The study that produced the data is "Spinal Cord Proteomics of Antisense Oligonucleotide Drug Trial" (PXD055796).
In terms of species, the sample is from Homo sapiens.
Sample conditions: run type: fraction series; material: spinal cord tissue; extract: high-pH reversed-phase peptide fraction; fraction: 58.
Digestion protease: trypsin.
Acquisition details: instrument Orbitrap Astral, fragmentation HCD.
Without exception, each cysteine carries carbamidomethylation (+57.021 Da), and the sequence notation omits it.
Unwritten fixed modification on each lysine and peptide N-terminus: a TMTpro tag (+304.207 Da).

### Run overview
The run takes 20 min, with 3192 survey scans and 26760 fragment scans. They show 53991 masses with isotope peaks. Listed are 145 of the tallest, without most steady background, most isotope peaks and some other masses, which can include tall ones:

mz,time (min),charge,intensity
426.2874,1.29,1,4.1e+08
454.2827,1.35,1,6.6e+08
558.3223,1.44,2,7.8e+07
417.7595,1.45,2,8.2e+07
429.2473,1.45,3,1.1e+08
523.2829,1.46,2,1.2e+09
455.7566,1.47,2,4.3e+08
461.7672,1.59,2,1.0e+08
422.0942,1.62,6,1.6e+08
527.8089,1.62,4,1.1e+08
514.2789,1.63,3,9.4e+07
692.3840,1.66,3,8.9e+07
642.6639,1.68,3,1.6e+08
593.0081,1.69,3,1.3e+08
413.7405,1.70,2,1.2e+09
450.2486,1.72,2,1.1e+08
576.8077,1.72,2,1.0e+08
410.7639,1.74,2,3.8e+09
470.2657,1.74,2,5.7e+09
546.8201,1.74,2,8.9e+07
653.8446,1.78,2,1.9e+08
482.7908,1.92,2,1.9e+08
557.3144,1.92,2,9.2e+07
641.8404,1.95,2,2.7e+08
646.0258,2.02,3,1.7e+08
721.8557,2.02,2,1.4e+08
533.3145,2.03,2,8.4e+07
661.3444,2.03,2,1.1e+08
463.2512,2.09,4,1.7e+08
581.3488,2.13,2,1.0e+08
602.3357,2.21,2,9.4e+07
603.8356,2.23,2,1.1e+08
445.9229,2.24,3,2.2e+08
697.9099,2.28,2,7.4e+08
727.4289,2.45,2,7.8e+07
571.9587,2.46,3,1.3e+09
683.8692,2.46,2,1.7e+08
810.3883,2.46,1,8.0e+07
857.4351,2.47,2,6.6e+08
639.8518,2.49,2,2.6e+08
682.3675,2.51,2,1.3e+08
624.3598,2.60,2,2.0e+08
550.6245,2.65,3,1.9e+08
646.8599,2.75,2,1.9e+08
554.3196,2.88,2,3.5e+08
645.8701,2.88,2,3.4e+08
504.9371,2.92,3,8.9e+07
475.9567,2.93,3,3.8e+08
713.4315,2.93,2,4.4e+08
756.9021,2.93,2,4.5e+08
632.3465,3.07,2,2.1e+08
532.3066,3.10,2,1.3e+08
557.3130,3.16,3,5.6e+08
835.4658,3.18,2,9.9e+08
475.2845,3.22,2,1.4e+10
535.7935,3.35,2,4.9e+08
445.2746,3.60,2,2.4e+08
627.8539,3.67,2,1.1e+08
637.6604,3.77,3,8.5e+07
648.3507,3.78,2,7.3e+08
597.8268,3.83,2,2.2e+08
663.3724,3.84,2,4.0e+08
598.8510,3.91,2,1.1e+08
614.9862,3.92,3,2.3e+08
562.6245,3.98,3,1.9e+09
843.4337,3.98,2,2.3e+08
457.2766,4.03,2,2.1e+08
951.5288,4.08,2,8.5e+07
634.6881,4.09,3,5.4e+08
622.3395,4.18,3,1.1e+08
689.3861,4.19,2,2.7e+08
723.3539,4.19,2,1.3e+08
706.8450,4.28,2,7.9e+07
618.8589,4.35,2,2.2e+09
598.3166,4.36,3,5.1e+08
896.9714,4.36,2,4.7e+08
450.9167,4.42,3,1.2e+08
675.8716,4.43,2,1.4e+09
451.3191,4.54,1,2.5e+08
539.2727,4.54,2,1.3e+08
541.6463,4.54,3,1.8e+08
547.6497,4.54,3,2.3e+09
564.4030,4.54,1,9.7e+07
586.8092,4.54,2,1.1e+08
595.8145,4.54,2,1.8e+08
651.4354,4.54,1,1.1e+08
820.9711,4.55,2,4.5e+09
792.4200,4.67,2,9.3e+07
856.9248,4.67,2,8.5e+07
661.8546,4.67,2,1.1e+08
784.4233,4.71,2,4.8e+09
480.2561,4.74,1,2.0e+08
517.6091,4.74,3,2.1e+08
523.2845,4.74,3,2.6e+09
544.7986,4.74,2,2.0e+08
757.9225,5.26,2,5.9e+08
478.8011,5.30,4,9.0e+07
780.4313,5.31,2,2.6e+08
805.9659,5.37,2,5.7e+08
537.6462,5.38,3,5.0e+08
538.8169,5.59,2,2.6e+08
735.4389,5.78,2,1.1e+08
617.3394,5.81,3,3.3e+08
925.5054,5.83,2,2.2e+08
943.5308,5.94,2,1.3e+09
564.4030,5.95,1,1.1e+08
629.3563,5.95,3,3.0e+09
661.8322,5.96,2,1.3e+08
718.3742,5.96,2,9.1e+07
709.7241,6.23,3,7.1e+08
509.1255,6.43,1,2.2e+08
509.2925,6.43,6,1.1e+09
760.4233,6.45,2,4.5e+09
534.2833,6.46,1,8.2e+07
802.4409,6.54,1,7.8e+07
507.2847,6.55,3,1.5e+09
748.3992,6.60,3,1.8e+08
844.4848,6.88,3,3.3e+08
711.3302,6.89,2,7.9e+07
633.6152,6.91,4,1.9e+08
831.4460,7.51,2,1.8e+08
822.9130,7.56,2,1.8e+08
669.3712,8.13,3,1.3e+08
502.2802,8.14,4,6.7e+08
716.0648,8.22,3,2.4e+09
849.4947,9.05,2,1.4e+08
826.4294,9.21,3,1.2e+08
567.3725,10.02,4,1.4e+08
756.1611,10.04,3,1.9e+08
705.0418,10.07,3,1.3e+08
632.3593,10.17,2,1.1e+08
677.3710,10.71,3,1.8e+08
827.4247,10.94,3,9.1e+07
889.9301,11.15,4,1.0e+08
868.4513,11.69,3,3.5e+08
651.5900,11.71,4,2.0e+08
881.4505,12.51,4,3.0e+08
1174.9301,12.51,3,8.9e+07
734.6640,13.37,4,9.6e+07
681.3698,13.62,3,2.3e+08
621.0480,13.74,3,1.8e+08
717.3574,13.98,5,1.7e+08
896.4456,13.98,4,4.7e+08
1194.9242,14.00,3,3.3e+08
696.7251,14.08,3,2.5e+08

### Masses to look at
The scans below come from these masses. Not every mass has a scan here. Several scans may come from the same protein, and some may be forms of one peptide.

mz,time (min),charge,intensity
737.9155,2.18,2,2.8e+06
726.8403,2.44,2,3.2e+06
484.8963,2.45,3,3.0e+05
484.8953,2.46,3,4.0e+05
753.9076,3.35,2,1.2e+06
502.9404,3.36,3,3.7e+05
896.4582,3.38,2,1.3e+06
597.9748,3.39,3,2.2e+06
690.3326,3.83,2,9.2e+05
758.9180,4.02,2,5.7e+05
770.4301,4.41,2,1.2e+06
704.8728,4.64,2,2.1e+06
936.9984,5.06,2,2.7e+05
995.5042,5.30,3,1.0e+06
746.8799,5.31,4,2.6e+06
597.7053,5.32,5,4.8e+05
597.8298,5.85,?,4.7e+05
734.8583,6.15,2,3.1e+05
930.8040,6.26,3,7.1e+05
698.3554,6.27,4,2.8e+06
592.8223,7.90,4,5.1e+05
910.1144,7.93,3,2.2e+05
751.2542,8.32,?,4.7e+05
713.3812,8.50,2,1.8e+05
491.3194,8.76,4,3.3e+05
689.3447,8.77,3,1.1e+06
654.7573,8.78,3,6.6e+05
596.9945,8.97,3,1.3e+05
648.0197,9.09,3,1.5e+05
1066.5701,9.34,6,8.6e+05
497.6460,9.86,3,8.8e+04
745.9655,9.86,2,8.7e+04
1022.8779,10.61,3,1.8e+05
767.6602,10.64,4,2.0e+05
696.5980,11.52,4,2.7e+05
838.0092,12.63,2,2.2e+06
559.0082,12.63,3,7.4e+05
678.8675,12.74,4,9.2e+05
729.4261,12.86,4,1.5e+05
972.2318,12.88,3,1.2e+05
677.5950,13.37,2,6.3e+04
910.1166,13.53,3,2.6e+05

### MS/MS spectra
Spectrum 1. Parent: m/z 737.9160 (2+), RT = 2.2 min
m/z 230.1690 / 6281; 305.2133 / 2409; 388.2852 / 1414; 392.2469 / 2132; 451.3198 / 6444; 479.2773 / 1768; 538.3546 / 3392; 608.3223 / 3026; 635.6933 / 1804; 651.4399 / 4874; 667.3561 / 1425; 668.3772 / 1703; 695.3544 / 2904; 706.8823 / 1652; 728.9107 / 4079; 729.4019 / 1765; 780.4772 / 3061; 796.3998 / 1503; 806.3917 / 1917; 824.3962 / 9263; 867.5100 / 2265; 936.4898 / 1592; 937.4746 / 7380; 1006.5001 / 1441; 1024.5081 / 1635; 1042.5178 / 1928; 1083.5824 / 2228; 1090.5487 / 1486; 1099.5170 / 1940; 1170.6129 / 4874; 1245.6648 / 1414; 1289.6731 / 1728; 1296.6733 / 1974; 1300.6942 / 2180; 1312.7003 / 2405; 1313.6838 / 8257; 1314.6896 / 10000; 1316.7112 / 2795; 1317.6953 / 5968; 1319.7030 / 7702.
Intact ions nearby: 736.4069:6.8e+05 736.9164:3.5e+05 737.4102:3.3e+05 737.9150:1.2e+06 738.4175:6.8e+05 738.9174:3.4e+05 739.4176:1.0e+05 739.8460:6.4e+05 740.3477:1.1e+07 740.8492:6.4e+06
Peak assignments:
451.3198  y(1) +K
538.3546  y(2) +S
651.4399  y(3) +L
780.4772  y(4) +E
867.5100  y(5) +S
1083.5824  y(7) +SE
392.2469  b(1) +S
479.2773  b(2) +S
608.3223  b(3) +E
695.3544  b(4) +S
824.3962  b(5) +E
937.4746  b(6) +L
1024.5081  b(7) +S
806.3917  b(5)-H2O
1006.5001  b(7)-H2O
667.3561  a(4)
796.3998  a(5)
728.9107  p-H2O^2+
729.4019  p-NH3^2+
305.2133  whole tag
First choice: SSESELSK (99%)
From: Centrosomal protein of 170 kDa (CEP170, Q5SW79)

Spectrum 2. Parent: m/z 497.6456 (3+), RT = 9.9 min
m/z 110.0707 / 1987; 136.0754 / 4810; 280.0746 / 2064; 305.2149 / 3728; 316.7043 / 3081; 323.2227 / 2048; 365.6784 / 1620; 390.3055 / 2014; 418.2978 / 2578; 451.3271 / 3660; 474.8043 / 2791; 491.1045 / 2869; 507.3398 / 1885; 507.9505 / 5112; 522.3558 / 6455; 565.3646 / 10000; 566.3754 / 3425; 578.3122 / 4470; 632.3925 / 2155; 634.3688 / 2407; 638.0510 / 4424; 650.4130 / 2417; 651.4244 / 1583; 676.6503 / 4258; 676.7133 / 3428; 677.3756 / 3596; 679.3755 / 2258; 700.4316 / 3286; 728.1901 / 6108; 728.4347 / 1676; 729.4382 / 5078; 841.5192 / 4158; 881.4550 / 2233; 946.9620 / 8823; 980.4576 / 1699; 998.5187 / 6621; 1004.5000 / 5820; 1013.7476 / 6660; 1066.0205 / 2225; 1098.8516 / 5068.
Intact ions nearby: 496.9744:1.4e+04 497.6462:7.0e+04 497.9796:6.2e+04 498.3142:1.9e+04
Peak assignments:
451.3271  y(1) +K
522.3558  y(2) +A
650.4130  y(3) +Q
418.2978  b(1) +I
565.3646  b(2) +F
728.4347  b(3) +Y
841.5192  b(4) +L
390.3055  a(1)
700.4316  a(3)
136.0754  Y immonium
305.2149  whole tag
First choice: IFYLQAK (98%)
From: Urea transporter 1 (SLC14A1, Q13336)

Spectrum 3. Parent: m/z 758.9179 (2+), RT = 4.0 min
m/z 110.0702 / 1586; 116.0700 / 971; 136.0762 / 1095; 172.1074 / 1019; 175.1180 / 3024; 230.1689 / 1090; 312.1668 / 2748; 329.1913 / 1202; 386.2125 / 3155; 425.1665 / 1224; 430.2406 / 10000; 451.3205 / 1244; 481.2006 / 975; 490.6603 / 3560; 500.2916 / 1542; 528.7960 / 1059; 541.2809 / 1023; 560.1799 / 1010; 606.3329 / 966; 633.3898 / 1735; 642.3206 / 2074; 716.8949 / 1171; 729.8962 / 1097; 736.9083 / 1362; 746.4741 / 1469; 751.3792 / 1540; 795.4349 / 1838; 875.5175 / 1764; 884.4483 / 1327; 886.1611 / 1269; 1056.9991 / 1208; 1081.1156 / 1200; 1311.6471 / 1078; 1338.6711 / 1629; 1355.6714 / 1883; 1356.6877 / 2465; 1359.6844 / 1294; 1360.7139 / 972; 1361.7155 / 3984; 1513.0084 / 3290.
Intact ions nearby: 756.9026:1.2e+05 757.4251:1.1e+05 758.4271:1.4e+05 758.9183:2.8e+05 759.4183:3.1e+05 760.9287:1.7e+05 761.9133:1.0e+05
Peak assignments:
175.1180  y(1) +R
329.1913  y(3) +PG
430.2406  y(4) +T
642.3206  y(6) +PD
884.4483  y(8) +IE
633.3898  b(4)
746.4741  b(5) +I
875.5175  b(6) +E
312.1668  y(3)-NH3
First choice: TGGLIEPDTPGR (99%)
From: Plectin (PLEC, Q15149)

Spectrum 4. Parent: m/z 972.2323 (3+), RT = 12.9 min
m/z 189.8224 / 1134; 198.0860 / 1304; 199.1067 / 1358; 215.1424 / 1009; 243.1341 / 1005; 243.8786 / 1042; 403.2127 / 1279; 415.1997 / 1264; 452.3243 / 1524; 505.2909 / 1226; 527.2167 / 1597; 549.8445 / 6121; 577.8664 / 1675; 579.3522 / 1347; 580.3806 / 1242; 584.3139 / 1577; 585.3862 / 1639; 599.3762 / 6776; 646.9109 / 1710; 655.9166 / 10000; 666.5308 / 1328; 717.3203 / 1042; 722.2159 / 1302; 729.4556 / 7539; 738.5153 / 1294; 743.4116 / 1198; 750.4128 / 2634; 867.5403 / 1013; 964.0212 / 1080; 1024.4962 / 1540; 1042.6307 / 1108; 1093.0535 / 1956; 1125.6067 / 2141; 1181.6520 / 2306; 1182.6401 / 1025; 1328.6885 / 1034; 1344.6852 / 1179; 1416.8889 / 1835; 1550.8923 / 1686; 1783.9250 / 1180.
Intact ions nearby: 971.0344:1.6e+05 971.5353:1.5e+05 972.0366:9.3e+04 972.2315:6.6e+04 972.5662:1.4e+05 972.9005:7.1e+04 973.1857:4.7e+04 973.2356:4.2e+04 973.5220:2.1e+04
Peak assignments:
403.2127  y(3) +NNR
743.4116  y(6) +QLV
1181.6520  y(11)
1344.6852  y(12) +Y
549.8445  b(4)^2+
599.3762  b(5)^2+ +V
655.9166  b(6)^2+ +L
729.4556  b(7)^2+ +F
867.5403  b(9)^2+ +IY
646.9109  b(6)-H2O^2+
199.1067  int PT
First choice: KYPTVLFIYGGPQVQLVNNR (90%)
From: Dipeptidyl peptidase 8 (DPP8, Q6V1X1)

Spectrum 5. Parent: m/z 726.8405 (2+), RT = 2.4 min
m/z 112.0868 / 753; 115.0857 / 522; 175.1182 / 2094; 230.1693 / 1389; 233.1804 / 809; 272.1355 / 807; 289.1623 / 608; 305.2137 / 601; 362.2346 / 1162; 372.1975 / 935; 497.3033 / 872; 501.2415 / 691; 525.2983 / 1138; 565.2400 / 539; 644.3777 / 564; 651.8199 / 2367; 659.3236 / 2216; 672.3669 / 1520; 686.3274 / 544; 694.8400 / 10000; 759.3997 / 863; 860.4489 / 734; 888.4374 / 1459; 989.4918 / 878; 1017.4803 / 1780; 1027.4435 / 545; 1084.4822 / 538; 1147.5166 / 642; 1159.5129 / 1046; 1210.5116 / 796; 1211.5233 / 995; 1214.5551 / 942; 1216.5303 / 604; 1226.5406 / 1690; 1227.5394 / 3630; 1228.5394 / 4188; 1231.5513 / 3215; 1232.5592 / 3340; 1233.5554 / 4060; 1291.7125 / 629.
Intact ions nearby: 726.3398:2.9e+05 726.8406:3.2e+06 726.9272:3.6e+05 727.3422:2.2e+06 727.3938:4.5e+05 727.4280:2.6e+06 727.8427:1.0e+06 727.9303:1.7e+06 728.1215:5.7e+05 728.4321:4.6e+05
Peak assignments:
175.1182  y(1) +R
289.1623  y(2) +N
565.2400  y(4) +EM[Oxidation]
362.2346  b(1) +G
525.2983  b(2) +Y
672.3669  b(3) +F
759.3997  b(4) +S
888.4374  b(5) +E
1017.4803  b(6) +E
272.1355  y(2)-NH3
372.1975  y(3)-CH4SO
501.2415  y(4)-CH4SO
1027.4435  y(8)-CH4SO
1214.5551  b(8)-CH4SO
497.3033  a(2)
644.3777  a(3)
860.4489  a(5)
989.4918  a(6)
694.8400  p-CH4SO^2+
112.0868  R-NH3 immonium
305.2137  whole tag
First choice: GYFSEEM[Oxidation]NR (99%)
From: Plectin (PLEC, Q15149)

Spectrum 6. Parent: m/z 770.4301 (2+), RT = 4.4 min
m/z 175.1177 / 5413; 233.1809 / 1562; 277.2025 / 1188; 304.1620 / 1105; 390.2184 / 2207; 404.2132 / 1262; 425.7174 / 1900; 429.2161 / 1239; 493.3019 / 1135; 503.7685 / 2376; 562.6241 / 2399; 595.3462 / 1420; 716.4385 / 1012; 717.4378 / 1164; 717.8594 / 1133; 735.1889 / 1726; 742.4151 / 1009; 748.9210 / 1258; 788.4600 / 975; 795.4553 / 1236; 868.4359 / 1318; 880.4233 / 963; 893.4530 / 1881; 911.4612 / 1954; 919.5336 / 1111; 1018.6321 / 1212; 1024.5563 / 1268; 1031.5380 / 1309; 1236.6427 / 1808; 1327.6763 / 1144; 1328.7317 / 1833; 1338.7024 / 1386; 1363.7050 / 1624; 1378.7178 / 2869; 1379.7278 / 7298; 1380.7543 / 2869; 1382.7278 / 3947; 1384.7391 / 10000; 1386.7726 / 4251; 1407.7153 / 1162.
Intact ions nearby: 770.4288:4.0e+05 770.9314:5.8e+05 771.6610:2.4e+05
Peak assignments:
175.1177  y(1) +R
304.1620  y(2) +E
716.4385  y(6)
911.4612  b(6)
1024.5563  b(7) +L
893.4530  b(6)-H2O
493.3019  a(2)
First choice: SETTTSLVLER (99%)
From: Single-stranded DNA-binding protein, mitochondrial (SSBP1, Q04837)

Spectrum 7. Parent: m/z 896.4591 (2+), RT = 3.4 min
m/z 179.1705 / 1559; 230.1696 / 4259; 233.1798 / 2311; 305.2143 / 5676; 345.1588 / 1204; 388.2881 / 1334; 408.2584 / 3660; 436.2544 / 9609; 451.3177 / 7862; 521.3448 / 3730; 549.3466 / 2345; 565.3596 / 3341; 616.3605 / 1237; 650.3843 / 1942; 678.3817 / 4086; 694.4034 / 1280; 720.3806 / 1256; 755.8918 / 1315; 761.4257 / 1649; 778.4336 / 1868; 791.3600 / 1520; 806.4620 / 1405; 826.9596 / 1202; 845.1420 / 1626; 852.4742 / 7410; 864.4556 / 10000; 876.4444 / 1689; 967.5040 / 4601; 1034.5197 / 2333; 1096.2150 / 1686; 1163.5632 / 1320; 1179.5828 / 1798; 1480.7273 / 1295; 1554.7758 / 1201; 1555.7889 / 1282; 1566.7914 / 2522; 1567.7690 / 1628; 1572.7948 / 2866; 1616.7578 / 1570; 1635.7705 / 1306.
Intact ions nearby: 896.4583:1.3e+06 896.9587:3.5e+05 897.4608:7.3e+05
Peak assignments:
451.3177  y(1) +K
565.3596  y(2) +N
694.4034  y(3) +E
852.4742  y(5) +GT
967.5040  y(6) +D
436.2544  b(1) +M
549.3466  b(2) +I
678.3817  b(3) +E
778.4336  y(4)-NH3
1179.5828  y(8)-CH4SO
876.4444  b(5)-CH4SO
1034.5197  b(7)-CH4SO
1163.5632  b(8)-CH4SO
408.2584  a(1)
521.3448  a(2)
650.3843  a(3)
864.4556  p-CH4SO^2+
305.2143  whole tag
First choice: MIEM[Oxidation]DGTENK (99%)
From: Alpha-enolase (ENO1, P06733)

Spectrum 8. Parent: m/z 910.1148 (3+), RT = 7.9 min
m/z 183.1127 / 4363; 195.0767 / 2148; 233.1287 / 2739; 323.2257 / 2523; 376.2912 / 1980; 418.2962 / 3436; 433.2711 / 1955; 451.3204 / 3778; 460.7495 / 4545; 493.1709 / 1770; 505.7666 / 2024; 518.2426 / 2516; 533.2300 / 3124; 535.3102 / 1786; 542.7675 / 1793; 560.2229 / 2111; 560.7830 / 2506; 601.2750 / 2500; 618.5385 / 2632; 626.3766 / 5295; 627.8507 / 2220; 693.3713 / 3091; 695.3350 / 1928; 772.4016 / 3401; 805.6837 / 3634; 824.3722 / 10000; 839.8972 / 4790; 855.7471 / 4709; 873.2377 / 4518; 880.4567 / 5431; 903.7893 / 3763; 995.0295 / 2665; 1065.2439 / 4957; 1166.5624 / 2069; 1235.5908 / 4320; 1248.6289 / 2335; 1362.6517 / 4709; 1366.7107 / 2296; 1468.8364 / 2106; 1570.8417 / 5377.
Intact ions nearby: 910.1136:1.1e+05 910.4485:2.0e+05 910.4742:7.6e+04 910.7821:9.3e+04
Peak assignments:
451.3204  y(1) +K
1362.6517  y(9)
695.3350  b(3) +TCE
824.3722  b(4) +E
1166.5624  b(7) +QTL
1366.7107  b(9) +SI
693.3713  y(4)-NH3
542.7675  y(7)-H2O^2+
880.4567  y(13)-NH3^2+
1235.5908  b(8)-H2O
First choice: TCEEQTLSIPYNDYGDSK (90%)
From: Astrotactin-1 (ASTN1, O14525)

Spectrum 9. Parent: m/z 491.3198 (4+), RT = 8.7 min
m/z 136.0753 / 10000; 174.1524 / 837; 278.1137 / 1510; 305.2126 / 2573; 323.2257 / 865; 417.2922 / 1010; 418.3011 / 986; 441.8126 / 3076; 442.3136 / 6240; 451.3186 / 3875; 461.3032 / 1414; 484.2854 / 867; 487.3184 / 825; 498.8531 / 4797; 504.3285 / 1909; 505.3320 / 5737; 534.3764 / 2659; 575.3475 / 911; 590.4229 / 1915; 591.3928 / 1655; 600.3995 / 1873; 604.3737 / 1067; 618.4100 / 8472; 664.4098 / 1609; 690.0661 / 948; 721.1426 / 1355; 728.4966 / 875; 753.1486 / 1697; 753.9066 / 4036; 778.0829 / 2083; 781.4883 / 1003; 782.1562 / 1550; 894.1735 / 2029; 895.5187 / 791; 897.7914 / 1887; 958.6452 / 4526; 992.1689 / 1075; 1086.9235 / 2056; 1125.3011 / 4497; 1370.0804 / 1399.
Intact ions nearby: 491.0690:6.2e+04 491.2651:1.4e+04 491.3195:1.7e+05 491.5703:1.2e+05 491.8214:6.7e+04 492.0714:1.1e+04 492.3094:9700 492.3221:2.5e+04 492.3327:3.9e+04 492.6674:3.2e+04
Peak assignments:
451.3186  y(1) +K
442.3136  y(2)^2+ +K
498.8531  y(3)^2+ +L
534.3764  y(4)^2+ +A
591.3928  y(5)^2+ +N
418.3011  b(1) +L
505.3320  b(2) +S
618.4100  b(3) +I
781.4883  b(4) +Y
895.5187  b(5) +N
664.4098  y(6)-NH3^2+
487.3184  b(2)-H2O
600.3995  b(3)-H2O
590.4229  a(3)
278.1137  int YN
136.0753  Y immonium
305.2126  whole tag
First choice: LSIYNALKK (99%)
From: Plectin (PLEC, Q15149)

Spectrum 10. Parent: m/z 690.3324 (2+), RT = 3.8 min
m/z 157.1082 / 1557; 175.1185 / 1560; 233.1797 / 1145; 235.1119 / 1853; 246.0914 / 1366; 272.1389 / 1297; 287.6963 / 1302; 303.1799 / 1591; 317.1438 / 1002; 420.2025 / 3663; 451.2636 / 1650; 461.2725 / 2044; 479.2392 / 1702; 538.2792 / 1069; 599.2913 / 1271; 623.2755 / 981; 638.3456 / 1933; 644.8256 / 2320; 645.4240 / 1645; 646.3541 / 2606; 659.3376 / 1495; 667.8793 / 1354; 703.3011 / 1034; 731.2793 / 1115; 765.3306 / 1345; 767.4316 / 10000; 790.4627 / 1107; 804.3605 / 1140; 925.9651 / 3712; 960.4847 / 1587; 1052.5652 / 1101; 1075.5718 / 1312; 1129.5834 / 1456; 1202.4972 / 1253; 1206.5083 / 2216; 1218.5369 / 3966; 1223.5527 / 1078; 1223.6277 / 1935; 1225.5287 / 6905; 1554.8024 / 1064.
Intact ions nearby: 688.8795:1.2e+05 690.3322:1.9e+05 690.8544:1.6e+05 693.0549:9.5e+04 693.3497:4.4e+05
Peak assignments:
175.1185  y(1) +R
420.2025  y(3) +MN
765.3306  y(6) +SEE
157.1082  y(1)-H2O
272.1389  y(2)-NH3
First choice: YFSEEMNR (50%)
From: Plectin (PLEC, Q15149), if the peptide is right

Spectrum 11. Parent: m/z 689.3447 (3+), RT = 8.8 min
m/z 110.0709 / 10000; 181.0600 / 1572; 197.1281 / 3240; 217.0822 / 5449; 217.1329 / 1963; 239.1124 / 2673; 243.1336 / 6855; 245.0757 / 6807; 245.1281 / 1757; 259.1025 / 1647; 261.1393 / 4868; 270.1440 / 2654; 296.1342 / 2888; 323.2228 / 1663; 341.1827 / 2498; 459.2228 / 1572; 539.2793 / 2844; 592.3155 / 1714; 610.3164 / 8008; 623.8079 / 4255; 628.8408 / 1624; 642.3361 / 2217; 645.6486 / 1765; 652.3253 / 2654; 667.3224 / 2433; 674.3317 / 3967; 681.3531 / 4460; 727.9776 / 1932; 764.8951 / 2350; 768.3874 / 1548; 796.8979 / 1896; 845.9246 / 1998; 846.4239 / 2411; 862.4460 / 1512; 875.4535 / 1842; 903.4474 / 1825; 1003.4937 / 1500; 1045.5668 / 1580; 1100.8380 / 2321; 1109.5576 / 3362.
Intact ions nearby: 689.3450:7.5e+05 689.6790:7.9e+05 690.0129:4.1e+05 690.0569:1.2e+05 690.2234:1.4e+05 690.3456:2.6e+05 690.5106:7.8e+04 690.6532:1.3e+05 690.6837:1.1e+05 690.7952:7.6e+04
Peak assignments:
261.1393  y(2) +EL
539.2793  b(2) +SM[Oxidation]
610.3164  b(3) +A
681.3531  b(4) +A
768.3874  b(5) +S
1109.5576  b(9)
623.8079  b(10)^2+ +H
674.3317  b(11)^2+ +T
845.9246  b(14)^2+ +PFV
903.4474  b(15)^2+ +D
243.1336  y(2)-H2O
592.3155  b(3)-H2O
875.4535  b(7)-CH4SO
217.0822  int DE-CO
217.1329  int PF-CO
239.1124  int HT
245.0757  int DE
245.1281  int PF
259.1025  int SGN
296.1342  int GHT
459.2228  int PFVD
110.0709  H immonium
846.4239  b(14)^2+ isotope
First choice: SM[Oxidation]AASGNLGHTPFVDEL (99%)
From: Cytochrome b-c1 complex subunit 2, mitochondrial (UQCRC2, P22695)

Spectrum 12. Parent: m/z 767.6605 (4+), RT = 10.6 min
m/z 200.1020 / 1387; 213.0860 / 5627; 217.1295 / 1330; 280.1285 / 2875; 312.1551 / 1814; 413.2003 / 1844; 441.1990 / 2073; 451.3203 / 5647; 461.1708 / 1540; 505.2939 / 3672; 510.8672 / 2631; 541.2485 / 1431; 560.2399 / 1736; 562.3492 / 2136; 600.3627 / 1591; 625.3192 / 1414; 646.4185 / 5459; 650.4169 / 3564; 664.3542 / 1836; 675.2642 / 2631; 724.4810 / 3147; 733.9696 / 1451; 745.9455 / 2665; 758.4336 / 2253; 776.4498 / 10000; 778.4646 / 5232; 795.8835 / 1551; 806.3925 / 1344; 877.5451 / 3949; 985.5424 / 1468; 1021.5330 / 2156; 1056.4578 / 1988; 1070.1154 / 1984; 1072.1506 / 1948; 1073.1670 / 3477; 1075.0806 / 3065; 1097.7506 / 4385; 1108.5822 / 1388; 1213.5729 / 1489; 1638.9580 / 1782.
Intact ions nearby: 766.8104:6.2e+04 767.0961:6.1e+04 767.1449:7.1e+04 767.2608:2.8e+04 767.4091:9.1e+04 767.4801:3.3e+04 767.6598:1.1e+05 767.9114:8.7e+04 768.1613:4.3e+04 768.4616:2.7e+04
Peak assignments:
451.3203  y(1) +K
650.4169  y(3) +AQ
877.5451  y(5) +VQ
505.2939  b(2) +AE
776.4498  b(5) +VTA
562.3492  y(2)-NH3
758.4336  b(5)-H2O
312.1551  int PDV
441.1990  int PDVE
461.1708  int PSM[Oxidation]E
560.2399  int PSM[Oxidation]EV
675.2642  int PSM[Oxidation]EVD
First choice: AEVTAPDVEVSLPSM[Oxidation]EVDVQAQK isolated at M+1 (55%); or AEVTAP[Oxidation]DVEVSLPSMEVDVQAQK isolated at M+1 (15%); or AEVTAPDVEVSLP[Oxidation]SMEVDVQAQK isolated at M+1 (15%)
From: Protein AHNAK2 (AHNAK2, Q8IVF2)

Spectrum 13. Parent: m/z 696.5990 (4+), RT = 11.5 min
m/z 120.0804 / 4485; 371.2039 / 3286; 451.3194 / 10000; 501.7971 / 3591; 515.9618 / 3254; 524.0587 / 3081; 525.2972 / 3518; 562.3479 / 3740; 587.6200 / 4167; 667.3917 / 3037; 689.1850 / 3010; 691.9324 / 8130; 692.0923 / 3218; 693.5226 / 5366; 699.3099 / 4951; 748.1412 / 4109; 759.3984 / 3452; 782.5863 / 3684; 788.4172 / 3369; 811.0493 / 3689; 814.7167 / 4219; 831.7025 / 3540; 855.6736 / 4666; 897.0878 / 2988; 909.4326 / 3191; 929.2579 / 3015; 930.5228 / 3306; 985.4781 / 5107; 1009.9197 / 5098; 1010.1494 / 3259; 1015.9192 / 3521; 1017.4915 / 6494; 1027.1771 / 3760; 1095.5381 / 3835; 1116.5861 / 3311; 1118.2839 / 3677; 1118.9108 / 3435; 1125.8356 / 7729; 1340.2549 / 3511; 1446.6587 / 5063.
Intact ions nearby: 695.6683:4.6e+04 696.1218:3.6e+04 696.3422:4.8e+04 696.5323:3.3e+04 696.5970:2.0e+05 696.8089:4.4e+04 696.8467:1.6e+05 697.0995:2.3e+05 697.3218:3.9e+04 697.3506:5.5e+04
Against scan 5, this peptide measures about 1330.70 Da heavier. The peaks in common include scan 5's b(2), b(4) and b(6).
Peak assignments:
451.3194  y(1) +K
667.3917  y(3) +DT
525.2972  b(2) +GY
759.3984  b(4) +FS
1017.4915  b(6) +EE
909.4326  b(13)^2+
692.0923  p-H2O^4+
371.2039  int N[Deamidated]RV
120.0804  F immonium
First choice: GYFSEEMN[Deamidated]RVLADPSDDTK (50%)
From: Plectin (PLEC, Q15149), if the peptide is right

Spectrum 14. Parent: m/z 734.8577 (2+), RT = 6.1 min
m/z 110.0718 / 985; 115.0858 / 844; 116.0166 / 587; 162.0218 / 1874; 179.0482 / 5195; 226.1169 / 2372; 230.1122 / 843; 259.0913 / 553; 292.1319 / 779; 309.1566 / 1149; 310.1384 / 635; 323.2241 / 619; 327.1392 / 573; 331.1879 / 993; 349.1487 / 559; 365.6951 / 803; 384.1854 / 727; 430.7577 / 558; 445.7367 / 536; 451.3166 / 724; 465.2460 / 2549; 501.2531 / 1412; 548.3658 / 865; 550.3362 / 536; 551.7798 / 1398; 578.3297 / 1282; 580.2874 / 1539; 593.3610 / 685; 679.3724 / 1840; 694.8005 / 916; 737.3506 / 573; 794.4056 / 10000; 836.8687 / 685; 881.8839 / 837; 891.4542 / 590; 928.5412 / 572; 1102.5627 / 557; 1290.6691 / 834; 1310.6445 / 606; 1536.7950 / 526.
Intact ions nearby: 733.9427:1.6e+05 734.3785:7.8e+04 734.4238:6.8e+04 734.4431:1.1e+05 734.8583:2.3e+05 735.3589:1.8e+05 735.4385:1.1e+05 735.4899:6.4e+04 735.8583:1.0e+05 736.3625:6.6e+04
Peak assignments:
179.0482  y(1) +C
292.1319  y(2) +L
349.1487  y(3) +G
465.2460  b(1) +C
578.3297  b(2) +I
679.3724  b(3) +T
794.4056  b(4) +D
891.4542  b(5) +P
1290.6691  b(9)
1102.5627  b(7)-H2O
550.3362  a(2)
226.1169  int PQ
230.1122  int QT
384.1854  int PQTG
First choice: CITDPQTGLC (99%)
From: Plectin (PLEC, Q15149)

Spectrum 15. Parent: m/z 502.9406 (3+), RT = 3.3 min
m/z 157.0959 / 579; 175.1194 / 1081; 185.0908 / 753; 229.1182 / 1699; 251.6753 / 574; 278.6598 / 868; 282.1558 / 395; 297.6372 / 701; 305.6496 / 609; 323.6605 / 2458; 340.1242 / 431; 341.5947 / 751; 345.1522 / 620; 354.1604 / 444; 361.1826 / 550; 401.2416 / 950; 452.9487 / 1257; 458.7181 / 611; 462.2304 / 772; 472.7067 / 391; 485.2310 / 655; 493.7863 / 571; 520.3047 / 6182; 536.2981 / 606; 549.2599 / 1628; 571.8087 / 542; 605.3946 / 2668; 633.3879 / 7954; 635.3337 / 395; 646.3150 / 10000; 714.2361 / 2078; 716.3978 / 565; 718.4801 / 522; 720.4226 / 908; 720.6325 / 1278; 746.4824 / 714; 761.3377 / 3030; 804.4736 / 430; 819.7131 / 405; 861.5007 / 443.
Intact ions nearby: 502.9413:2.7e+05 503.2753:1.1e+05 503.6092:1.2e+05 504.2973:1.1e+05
Peak assignments:
175.1194  y(1) +R
361.1826  y(3) +GE
462.2304  y(4) +T
549.2599  y(5) +S
646.3150  y(6) +P
323.6605  y(6)^2+
761.3377  y(7) +D
520.3047  b(3) +TGG
633.3879  b(4) +I
861.5007  b(6) +ID
605.3946  a(4)
157.0959  int PS-CO
185.0908  int PS
229.1182  int ID
First choice: TGGIIDPSTGER (99%)
From: Plectin (PLEC, Q15149)

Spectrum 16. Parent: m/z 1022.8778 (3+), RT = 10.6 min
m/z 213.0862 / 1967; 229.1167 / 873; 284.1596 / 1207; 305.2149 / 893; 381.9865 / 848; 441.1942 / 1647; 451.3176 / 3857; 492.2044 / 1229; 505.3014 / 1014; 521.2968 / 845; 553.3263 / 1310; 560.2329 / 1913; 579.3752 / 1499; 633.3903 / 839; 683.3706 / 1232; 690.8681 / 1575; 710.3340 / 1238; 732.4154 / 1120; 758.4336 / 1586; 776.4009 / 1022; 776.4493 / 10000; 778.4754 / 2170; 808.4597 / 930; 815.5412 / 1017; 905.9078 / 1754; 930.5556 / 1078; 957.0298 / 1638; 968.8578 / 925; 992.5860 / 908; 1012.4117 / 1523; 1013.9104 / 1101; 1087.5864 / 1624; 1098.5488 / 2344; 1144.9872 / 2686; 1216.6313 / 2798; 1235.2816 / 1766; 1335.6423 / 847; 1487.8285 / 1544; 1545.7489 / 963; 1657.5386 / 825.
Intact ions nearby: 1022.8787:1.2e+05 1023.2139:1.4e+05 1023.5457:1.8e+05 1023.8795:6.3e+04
Peak assignments:
451.3176  y(1) +K
579.3752  y(2) +Q
778.4754  y(4) +QA
992.5860  y(6) +DV
776.4009  y(11)^2+
505.3014  b(2) +AE
776.4493  b(5) +VTA
1087.5864  b(8) +PDV
1216.6313  b(9) +E
633.3903  y(3)-NH3
758.4336  b(5)-H2O
213.0862  int PD
229.1167  int EV
441.1942  int PDVE
560.2329  int PSM[Oxidation]EV
305.2149  whole tag
First choice: AEVTAPDVEVSLPSM[Oxidation]EVDVQAQK (90%)
From: Protein AHNAK2 (AHNAK2, Q8IVF2)

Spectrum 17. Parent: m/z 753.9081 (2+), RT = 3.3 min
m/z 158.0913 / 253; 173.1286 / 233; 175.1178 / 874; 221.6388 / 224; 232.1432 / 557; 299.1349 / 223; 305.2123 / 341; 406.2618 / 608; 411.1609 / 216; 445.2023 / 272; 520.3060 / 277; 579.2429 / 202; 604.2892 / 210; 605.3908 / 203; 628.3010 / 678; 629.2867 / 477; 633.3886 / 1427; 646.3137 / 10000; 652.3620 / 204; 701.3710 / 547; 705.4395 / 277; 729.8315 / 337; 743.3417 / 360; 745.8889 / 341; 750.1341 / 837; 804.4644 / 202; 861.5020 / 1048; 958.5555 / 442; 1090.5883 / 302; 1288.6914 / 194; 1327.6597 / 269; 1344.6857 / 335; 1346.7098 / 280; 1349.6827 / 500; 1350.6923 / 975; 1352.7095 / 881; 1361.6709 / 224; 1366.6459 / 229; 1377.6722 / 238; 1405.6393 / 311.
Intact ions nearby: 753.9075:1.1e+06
The same neutral mass as scan 15, at another charge and at about the same time. Recurring here: scan 15's b(3), b(4), b(6), y(1) and y(6).
Peak assignments:
175.1178  y(1) +R
646.3137  y(6)
406.2618  b(1) +T
520.3060  b(3) +GG
633.3886  b(4) +I
861.5020  b(6) +ID
958.5555  b(7) +P
158.0913  y(1)-NH3
445.2023  y(4)-NH3
628.3010  y(6)-H2O
629.2867  y(6)-NH3
743.3417  y(7)-H2O
605.3908  a(4)
305.2123  whole tag
First choice: TGGIIDPSTGER (99%)
From: Plectin (PLEC, Q15149)

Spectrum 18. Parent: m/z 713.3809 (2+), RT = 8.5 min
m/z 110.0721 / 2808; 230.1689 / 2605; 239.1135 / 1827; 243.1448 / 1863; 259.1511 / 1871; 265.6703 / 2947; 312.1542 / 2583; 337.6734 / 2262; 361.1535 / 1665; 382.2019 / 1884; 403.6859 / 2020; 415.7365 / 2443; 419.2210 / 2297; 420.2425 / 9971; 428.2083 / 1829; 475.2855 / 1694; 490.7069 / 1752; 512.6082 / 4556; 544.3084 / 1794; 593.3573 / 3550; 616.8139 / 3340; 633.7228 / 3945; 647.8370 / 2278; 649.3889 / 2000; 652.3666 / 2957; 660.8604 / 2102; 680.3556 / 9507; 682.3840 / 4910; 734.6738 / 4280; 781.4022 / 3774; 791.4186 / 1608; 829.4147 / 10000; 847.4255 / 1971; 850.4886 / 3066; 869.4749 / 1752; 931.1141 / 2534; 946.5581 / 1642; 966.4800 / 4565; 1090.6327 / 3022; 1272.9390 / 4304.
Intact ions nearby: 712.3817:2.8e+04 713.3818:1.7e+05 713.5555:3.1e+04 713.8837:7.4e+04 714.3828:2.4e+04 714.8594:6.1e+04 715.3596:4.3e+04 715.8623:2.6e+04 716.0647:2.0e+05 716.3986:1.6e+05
Peak assignments:
420.2425  b(1) +D
680.3556  b(3) +PY
781.4022  b(4) +T
966.4800  b(6) +GQ
652.3666  a(3)
First choice: DPYTGQQISL (45%)
From: Plectin (PLEC, Q15149) (or a close relative), if the peptide is right

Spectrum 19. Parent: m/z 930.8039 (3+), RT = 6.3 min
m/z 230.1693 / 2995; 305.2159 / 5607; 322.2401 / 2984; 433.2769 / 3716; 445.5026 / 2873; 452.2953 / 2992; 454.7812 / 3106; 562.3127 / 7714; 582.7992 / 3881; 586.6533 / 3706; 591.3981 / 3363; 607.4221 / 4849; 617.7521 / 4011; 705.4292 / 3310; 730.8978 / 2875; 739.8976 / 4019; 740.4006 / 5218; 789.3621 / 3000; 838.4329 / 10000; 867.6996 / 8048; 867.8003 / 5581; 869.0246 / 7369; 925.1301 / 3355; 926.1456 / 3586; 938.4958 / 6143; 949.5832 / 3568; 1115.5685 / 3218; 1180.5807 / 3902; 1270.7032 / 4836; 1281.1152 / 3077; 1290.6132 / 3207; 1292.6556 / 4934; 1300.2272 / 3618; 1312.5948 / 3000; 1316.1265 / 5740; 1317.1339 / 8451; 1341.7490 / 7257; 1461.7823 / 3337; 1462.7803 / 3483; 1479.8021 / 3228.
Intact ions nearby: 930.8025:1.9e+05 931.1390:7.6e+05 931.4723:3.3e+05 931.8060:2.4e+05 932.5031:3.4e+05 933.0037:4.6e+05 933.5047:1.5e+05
Peak assignments:
607.4221  y(2) +RK
949.5832  y(6)
1270.7032  y(9) +GTY
1341.7490  y(10) +A
739.8976  y(11)^2+ +H
433.2769  b(1) +Q
562.3127  b(2) +E
838.4329  b(4) +FE
1312.5948  b(8)
789.3621  b(11)^2+ +HAG
705.4292  y(3)-NH3
1461.7823  y(11)-NH3
730.8978  y(11)-H2O^2+
925.1301  p-NH3^3+
305.2159  whole tag
740.4006  y(11)^2+ isotope
1462.7803  y(11)-NH3 isotope
First choice: QEFEVMEDHAGTYGLGDRK (99%)
From: Microtubule-associated protein tau (MAPT, P10636)

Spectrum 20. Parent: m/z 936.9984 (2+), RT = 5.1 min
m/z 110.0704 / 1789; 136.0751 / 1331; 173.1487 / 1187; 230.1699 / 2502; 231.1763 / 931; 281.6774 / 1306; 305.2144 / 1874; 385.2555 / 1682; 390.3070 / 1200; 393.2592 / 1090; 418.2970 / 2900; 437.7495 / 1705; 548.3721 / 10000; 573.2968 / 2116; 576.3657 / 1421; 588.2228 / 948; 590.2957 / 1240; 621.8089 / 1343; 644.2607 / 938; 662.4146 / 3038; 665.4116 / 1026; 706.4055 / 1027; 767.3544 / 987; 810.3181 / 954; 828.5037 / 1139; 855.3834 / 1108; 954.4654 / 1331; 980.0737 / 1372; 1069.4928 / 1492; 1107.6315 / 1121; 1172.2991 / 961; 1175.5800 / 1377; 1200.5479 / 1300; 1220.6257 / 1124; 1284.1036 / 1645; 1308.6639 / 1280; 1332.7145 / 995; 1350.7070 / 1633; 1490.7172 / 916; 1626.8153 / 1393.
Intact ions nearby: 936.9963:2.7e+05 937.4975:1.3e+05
Peak assignments:
548.3721  y(2) +PK
1350.7070  y(10)
767.3544  b(4)
1332.7145  y(10)-H2O
305.2144  whole tag
First choice: SMEDSVDVSAPK (90%)
From: Protein AHNAK2 (AHNAK2, Q8IVF2)

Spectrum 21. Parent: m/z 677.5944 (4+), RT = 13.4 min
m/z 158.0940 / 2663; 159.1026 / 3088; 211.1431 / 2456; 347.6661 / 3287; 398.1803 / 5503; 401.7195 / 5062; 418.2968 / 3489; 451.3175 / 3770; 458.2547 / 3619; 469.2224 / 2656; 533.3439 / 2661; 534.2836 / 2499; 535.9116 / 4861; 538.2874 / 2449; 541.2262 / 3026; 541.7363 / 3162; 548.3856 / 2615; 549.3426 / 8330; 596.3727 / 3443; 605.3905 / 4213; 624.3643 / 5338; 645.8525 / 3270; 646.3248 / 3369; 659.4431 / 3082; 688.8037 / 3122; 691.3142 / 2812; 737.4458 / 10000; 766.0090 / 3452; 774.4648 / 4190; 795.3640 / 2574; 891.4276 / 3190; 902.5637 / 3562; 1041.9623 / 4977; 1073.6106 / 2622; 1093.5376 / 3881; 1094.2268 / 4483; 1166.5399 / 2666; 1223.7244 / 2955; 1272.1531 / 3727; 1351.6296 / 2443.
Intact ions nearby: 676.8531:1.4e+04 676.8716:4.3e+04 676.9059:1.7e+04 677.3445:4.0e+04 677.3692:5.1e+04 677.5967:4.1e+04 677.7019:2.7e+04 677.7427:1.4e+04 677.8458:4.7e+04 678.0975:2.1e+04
Peak assignments:
774.4648  b(5)
1073.6106  b(8) +ELG
158.0940  y(1)-NH3
First choice: AGVLEELGPWGDSLEETGAATGSR isolated at M+1 (45%)
From: Protein AHNAK2 (AHNAK2, Q8IVF2), if the peptide is right

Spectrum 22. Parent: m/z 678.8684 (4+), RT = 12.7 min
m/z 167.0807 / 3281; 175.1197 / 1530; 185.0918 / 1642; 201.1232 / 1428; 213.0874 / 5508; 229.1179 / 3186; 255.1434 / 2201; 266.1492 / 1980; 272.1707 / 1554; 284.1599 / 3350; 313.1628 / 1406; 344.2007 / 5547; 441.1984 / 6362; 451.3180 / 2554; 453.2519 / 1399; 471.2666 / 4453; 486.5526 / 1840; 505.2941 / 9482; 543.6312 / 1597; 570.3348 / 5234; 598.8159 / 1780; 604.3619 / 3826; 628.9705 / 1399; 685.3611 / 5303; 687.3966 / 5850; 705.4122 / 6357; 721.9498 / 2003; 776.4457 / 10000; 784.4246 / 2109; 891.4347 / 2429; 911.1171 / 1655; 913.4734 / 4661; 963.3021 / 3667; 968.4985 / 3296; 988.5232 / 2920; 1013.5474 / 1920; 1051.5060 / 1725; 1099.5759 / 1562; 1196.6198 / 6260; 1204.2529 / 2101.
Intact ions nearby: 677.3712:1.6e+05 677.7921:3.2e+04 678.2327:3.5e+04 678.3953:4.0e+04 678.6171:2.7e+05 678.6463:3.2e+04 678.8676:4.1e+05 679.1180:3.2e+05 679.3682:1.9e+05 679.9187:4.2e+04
Peak assignments:
175.1197  y(1) +R
272.1707  y(2) +P
471.2666  y(4) +QA
570.3348  y(5) +V
685.3611  y(6) +D
784.4246  y(7) +V
913.4734  y(8) +E
1099.5759  y(10) +SV
1196.6198  y(11) +P
598.8159  y(11)^2+
968.4985  y(18)^2+
505.2941  b(2) +AE
604.3619  b(3) +V
705.4122  b(4) +T
776.4457  b(5) +A
988.5232  b(7) +PD
255.1434  y(2)-NH3
687.3966  b(4)-H2O
167.0807  int PS-H2O
185.0918  int PS
201.1232  int VT
213.0874  int PD
229.1179  int EV
266.1492  int PSV-H2O
284.1599  int PSV
441.1984  int PDVE
First choice: AEVTAPDVEVSLPSVEVDVQAPR isolated at M+1 (99%)
From: Protein AHNAK2 (AHNAK2, Q8IVF2)

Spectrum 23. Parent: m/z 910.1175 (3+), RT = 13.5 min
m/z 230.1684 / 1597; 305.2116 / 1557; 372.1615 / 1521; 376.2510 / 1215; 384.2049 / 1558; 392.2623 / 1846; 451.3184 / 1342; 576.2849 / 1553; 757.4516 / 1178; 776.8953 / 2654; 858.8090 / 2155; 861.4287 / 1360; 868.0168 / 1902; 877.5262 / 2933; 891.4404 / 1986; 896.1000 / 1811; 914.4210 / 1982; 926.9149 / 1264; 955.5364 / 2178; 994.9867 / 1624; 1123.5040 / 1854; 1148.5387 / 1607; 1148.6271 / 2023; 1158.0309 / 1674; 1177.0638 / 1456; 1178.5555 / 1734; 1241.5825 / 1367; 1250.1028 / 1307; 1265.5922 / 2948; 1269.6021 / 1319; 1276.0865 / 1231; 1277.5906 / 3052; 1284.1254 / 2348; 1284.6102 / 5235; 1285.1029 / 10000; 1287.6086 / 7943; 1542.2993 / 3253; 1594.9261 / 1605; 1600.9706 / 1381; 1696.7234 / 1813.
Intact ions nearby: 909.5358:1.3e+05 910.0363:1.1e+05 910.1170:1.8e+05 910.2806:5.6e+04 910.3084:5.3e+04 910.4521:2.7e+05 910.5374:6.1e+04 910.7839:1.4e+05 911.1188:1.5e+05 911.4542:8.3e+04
Peak assignments:
1178.5555  y(12)
1148.5387  y(22)^2+
1177.0638  y(23)^2+ +G
376.2510  b(1) +A
305.2116  whole tag
First choice: AGVLEELGPWGDSLEETGAATGSR and a sodium ion in place of a proton (+21.982 Da), position not fixed by the fragments (35%)
From: Protein AHNAK2 (AHNAK2, Q8IVF2), if the peptide is right

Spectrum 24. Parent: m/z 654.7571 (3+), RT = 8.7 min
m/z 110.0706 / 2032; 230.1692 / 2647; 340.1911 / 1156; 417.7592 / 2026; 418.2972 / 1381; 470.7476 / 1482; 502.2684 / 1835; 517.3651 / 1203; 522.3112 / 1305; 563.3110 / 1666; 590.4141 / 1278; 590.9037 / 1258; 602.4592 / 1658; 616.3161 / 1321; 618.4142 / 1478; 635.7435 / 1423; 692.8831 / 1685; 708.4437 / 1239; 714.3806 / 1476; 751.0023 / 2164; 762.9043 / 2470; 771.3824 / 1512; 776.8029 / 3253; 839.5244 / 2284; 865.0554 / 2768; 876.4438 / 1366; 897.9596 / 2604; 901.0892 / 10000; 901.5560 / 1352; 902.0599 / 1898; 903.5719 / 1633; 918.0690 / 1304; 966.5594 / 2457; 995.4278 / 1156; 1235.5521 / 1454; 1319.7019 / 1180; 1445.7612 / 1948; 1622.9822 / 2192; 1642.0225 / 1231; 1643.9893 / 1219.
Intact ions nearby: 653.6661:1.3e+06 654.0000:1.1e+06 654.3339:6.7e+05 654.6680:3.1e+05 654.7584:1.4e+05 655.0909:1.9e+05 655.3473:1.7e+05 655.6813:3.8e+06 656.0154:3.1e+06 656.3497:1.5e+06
Peak assignments:
418.2972  b(1) +L
618.4142  b(3) +SI
966.5594  b(6) +YNA
590.4141  a(3)
First choice: LSIYNALKK (90%)
From: Plectin (PLEC, Q15149)

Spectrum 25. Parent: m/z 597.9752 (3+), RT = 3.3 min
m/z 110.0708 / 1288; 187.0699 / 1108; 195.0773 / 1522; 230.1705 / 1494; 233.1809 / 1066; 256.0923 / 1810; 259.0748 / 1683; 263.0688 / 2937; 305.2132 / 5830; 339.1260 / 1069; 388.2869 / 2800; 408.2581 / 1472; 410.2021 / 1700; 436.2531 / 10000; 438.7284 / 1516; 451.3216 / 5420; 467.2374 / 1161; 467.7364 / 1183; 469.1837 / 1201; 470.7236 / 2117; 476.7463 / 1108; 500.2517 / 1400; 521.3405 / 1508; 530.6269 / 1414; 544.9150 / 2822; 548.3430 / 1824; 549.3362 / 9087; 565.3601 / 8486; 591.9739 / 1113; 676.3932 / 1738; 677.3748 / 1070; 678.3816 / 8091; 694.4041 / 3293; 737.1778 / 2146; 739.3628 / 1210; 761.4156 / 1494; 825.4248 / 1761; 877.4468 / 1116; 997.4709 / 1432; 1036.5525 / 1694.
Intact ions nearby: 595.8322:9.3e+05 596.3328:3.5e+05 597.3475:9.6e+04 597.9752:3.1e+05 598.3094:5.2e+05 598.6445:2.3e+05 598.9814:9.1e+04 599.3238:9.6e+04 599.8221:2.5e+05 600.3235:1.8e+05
The same neutral mass as scan 7, in a different charge state and at about the same time. The peaks in common include that scan's b(1), b(2), b(3), y(1), y(2) and y(3).
Peak assignments:
451.3216  y(1) +K
565.3601  y(2) +N
694.4041  y(3) +E
436.2531  b(1) +M
549.3362  b(2) +I
678.3816  b(3) +E
825.4248  b(4) +M[Oxidation]
997.4709  b(6) +DG
548.3430  y(2)-NH3
676.3932  y(3)-H2O
677.3748  y(3)-NH3
761.4156  b(4)-CH4SO
408.2581  a(1)
521.3405  a(2)
591.9739  p-H2O^3+
263.0688  int M[Oxidation]D
305.2132  whole tag
First choice: MIEM[Oxidation]DGTENK (99%)
From: Alpha-enolase (ENO1, P06733)

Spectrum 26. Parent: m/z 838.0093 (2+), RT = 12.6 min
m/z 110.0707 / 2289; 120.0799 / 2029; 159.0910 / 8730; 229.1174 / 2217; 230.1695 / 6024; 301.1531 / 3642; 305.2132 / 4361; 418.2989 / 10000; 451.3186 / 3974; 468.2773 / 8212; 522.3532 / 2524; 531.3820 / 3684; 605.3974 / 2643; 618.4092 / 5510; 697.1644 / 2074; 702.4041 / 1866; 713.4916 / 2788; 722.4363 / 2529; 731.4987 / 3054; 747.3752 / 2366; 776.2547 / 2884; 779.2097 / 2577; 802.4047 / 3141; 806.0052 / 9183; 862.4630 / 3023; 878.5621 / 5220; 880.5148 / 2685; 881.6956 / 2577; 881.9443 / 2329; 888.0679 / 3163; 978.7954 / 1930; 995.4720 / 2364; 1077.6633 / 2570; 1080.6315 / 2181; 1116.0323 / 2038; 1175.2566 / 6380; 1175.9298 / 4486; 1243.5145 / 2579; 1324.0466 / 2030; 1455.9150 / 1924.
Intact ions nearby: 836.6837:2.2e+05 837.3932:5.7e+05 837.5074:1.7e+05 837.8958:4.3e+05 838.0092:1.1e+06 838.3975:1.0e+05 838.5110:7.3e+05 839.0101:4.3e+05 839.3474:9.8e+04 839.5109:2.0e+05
Peak assignments:
451.3186  y(1) +K
418.2989  b(1) +L
531.3820  b(2) +I
618.4092  b(3) +S
731.4987  b(4) +L
878.5621  b(5) +F
1077.6633  b(7) +QA
605.3974  y(3)-CH4SO
880.5148  y(5)-CH4SO
1080.6315  y(7)-CH4SO
713.4916  b(4)-H2O
806.0052  p-CH4SO^2+
120.0799  F immonium
305.2132  whole tag
First choice: LISLFQAM[Oxidation]K (99%)
From: Plectin (PLEC, Q15149)

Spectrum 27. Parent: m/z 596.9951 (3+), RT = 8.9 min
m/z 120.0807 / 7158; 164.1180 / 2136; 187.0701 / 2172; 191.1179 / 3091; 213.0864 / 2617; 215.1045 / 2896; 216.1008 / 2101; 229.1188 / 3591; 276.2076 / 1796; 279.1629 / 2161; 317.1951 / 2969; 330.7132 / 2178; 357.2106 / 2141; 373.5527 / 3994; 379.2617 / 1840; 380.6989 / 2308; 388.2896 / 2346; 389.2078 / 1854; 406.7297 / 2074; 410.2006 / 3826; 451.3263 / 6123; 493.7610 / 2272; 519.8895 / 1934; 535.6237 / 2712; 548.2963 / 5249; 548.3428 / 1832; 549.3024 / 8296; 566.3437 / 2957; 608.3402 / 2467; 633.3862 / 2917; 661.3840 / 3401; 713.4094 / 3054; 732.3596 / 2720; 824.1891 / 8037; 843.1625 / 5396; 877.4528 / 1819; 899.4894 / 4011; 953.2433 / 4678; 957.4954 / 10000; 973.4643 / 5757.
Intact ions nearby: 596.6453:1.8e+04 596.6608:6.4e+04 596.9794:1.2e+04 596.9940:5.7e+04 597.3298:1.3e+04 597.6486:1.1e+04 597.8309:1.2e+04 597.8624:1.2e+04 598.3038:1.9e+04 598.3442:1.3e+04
Peak assignments:
451.3263  y(1) +K
566.3437  y(2) +D
713.4094  y(3) +F
357.2106  y(3)^2+
899.4894  y(5) +DA
548.2963  b(2) +EN
661.3840  b(3) +I
548.3428  y(2)-H2O
633.3862  a(3)
120.0807  F immonium
549.3024  b(2) isotope
First choice: ENIDIDAFDK isolated at M+1 (99%)
From: C-myc promoter-binding protein (DENND4A, Q7Z401)

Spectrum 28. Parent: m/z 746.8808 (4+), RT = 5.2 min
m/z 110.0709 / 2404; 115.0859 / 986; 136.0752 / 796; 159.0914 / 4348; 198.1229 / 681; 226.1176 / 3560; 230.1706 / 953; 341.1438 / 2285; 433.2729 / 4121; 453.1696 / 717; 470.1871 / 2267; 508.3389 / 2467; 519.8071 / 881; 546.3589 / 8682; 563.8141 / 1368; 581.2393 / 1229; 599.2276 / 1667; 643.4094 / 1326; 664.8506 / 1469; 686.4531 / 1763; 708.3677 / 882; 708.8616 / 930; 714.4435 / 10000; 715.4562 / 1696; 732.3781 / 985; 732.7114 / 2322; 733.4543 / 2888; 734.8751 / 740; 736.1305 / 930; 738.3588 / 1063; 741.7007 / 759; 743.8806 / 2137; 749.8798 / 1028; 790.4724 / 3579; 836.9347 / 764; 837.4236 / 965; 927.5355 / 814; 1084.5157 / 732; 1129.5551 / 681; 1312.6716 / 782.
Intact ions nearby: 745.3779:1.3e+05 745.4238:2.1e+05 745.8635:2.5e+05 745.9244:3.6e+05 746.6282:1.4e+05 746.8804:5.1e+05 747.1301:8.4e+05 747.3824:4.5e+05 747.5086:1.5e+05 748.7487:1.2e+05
Peak assignments:
508.3389  y(2) +GK
733.4543  y(4) +PQ
790.4724  y(5) +G
927.5355  y(6) +H
563.8141  y(8)^2+ +AQ
664.8506  y(10)^2+ +SD
708.3677  y(11)^2+ +S
743.8806  y(12)^2+ +A
836.9347  y(13)^2+ +W
433.2729  b(1) +Q
546.3589  b(2) +L
643.4094  b(3) +P
714.4435  b(4) +A
1312.6716  b(9)
734.8751  y(12)-H2O^2+
686.4531  a(4)
198.1229  int PQ-CO
226.1176  int PQ
341.1438  int PQD
470.1871  int PQDE
599.2276  int PQDEE
110.0709  H immonium
159.0914  W immonium
First choice: QLPAPQDEEWASSDAQHGPQGK (99%)
From: Protein AHNAK2 (AHNAK2, Q8IVF2)

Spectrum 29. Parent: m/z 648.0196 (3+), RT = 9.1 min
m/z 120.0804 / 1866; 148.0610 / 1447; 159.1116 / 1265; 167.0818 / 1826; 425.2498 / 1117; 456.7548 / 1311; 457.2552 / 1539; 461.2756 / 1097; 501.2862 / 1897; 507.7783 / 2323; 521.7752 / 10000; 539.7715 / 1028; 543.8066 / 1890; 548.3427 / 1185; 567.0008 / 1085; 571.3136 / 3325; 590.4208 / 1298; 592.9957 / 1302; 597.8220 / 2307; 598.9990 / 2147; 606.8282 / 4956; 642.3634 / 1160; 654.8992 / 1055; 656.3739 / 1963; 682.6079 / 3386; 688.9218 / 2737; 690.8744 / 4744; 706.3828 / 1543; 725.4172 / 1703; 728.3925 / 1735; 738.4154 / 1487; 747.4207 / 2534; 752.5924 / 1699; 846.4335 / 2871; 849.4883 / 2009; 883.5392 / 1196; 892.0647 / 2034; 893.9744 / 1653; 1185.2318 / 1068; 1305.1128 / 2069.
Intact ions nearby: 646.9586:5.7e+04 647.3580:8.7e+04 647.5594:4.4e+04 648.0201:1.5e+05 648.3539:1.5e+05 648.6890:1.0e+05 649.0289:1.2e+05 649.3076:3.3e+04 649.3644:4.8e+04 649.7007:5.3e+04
Peak assignments:
148.0610  y(1) +E
457.2552  b(6)^2+
521.7752  b(7)^2+ +E
571.3136  b(8)^2+ +V
606.8282  b(9)^2+ +A
656.3739  b(10)^2+ +V
597.8220  b(9)-H2O^2+
690.8744  b(11)-H2O^2+
747.4207  b(12)-H2O^2+
First choice: AEVTAHEVAVSLPSVE (45%)
From: Protein AHNAK2 (AHNAK2, Q8IVF2), if the peptide is right

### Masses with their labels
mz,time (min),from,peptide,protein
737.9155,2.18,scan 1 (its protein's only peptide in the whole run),SSESELSK,CEP170 (rests on one peptide)
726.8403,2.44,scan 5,GYFSEEM[Oxidation]NR,PLEC
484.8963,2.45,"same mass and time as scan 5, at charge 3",GYFSEEM[Oxidation]NR,PLEC
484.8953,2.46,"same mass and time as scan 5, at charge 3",GYFSEEM[Oxidation]NR,PLEC
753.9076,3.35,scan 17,TGGIIDPSTGER,PLEC
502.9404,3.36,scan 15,TGGIIDPSTGER,PLEC
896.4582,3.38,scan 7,MIEM[Oxidation]DGTENK,ENO1
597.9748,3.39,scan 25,MIEM[Oxidation]DGTENK,ENO1
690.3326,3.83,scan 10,YFSEEMNR (only a guess),"PLEC, if the peptide is right"
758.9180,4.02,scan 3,TGGLIEPDTPGR,PLEC
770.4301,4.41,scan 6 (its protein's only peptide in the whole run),SETTTSLVLER,SSBP1 (rests on one peptide)
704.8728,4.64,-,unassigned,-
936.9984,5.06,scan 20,SMEDSVDVSAPK,AHNAK2
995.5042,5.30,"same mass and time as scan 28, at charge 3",QLPAPQDEEWASSDAQHGPQGK,AHNAK2
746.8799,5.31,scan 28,QLPAPQDEEWASSDAQHGPQGK,AHNAK2
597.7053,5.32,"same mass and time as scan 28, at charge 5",QLPAPQDEEWASSDAQHGPQGK,AHNAK2
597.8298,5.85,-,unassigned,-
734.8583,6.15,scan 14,CITDPQTGLC,PLEC
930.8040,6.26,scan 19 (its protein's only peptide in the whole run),QEFEVMEDHAGTYGLGDRK,MAPT (rests on one peptide)
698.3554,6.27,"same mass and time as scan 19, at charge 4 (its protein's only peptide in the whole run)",QEFEVMEDHAGTYGLGDRK,MAPT (rests on one peptide)
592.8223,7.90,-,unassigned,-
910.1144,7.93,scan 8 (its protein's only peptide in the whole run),TCEEQTLSIPYNDYGDSK,ASTN1 (rests on one peptide)
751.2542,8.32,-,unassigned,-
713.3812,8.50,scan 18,DPYTGQQISL (only a guess),"PLEC (or a close relative), if the peptide is right"
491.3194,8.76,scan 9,LSIYNALKK,PLEC
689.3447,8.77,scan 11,SM[Oxidation]AASGNLGHTPFVDEL,UQCRC2
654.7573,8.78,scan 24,LSIYNALKK,PLEC
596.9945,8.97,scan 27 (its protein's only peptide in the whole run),ENIDIDAFDK isolated at M+1,DENND4A (rests on one peptide)
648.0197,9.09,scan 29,AEVTAHEVAVSLPSVE (only a guess),"AHNAK2, if the peptide is right"
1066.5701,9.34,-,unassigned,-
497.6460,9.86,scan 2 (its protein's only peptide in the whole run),IFYLQAK,SLC14A1 (rests on one peptide)
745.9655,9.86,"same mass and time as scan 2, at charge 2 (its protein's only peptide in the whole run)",IFYLQAK,SLC14A1 (rests on one peptide)
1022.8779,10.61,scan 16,AEVTAPDVEVSLPSM[Oxidation]EVDVQAQK,AHNAK2
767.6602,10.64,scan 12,AEVTAPDVEVSLPSM[Oxidation]EVDVQAQK isolated at M+1 (site uncertain),AHNAK2
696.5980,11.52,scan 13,GYFSEEMN[Deamidated]RVLADPSDDTK (uncertain),"PLEC, if the peptide is right"
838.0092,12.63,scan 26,LISLFQAM[Oxidation]K,PLEC
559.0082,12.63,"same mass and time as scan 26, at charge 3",LISLFQAM[Oxidation]K,PLEC
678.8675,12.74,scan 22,AEVTAPDVEVSLPSVEVDVQAPR isolated at M+1,AHNAK2
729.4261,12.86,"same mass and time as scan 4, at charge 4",KYPTVLFIYGGPQVQLVNNR,DPP8
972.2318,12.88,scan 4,KYPTVLFIYGGPQVQLVNNR,DPP8
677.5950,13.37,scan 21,AGVLEELGPWGDSLEETGAATGSR isolated at M+1 (only a guess),"AHNAK2, if the peptide is right"
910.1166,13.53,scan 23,"AGVLEELGPWGDSLEETGAATGSR and a sodium ion in place of a proton (+21.982 Da), position not fixed by the fragments (only a guess)","AHNAK2, if the peptide is right"

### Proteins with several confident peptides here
- Scans 3, 5, 9, 14, 15, 17, 24 and 26: 6 peptides of Plectin (PLEC, Q15149). These scans cover residues 3175-3183, 3629-3637, 4159-4167, 4245-4254, 4455-4466 and 4531-4542 of its 4684 residues. Scans 10, 13 and 18 may belong here too.
- Scans 12, 16, 20, 22 and 28: 4 peptides of Protein AHNAK2 (AHNAK2, Q8IVF2). These scans cover residues 193-214, 851-862, 1940-1962 and 3755-3777 of its 5795 residues. Scans 21, 23 and 29 may belong here too.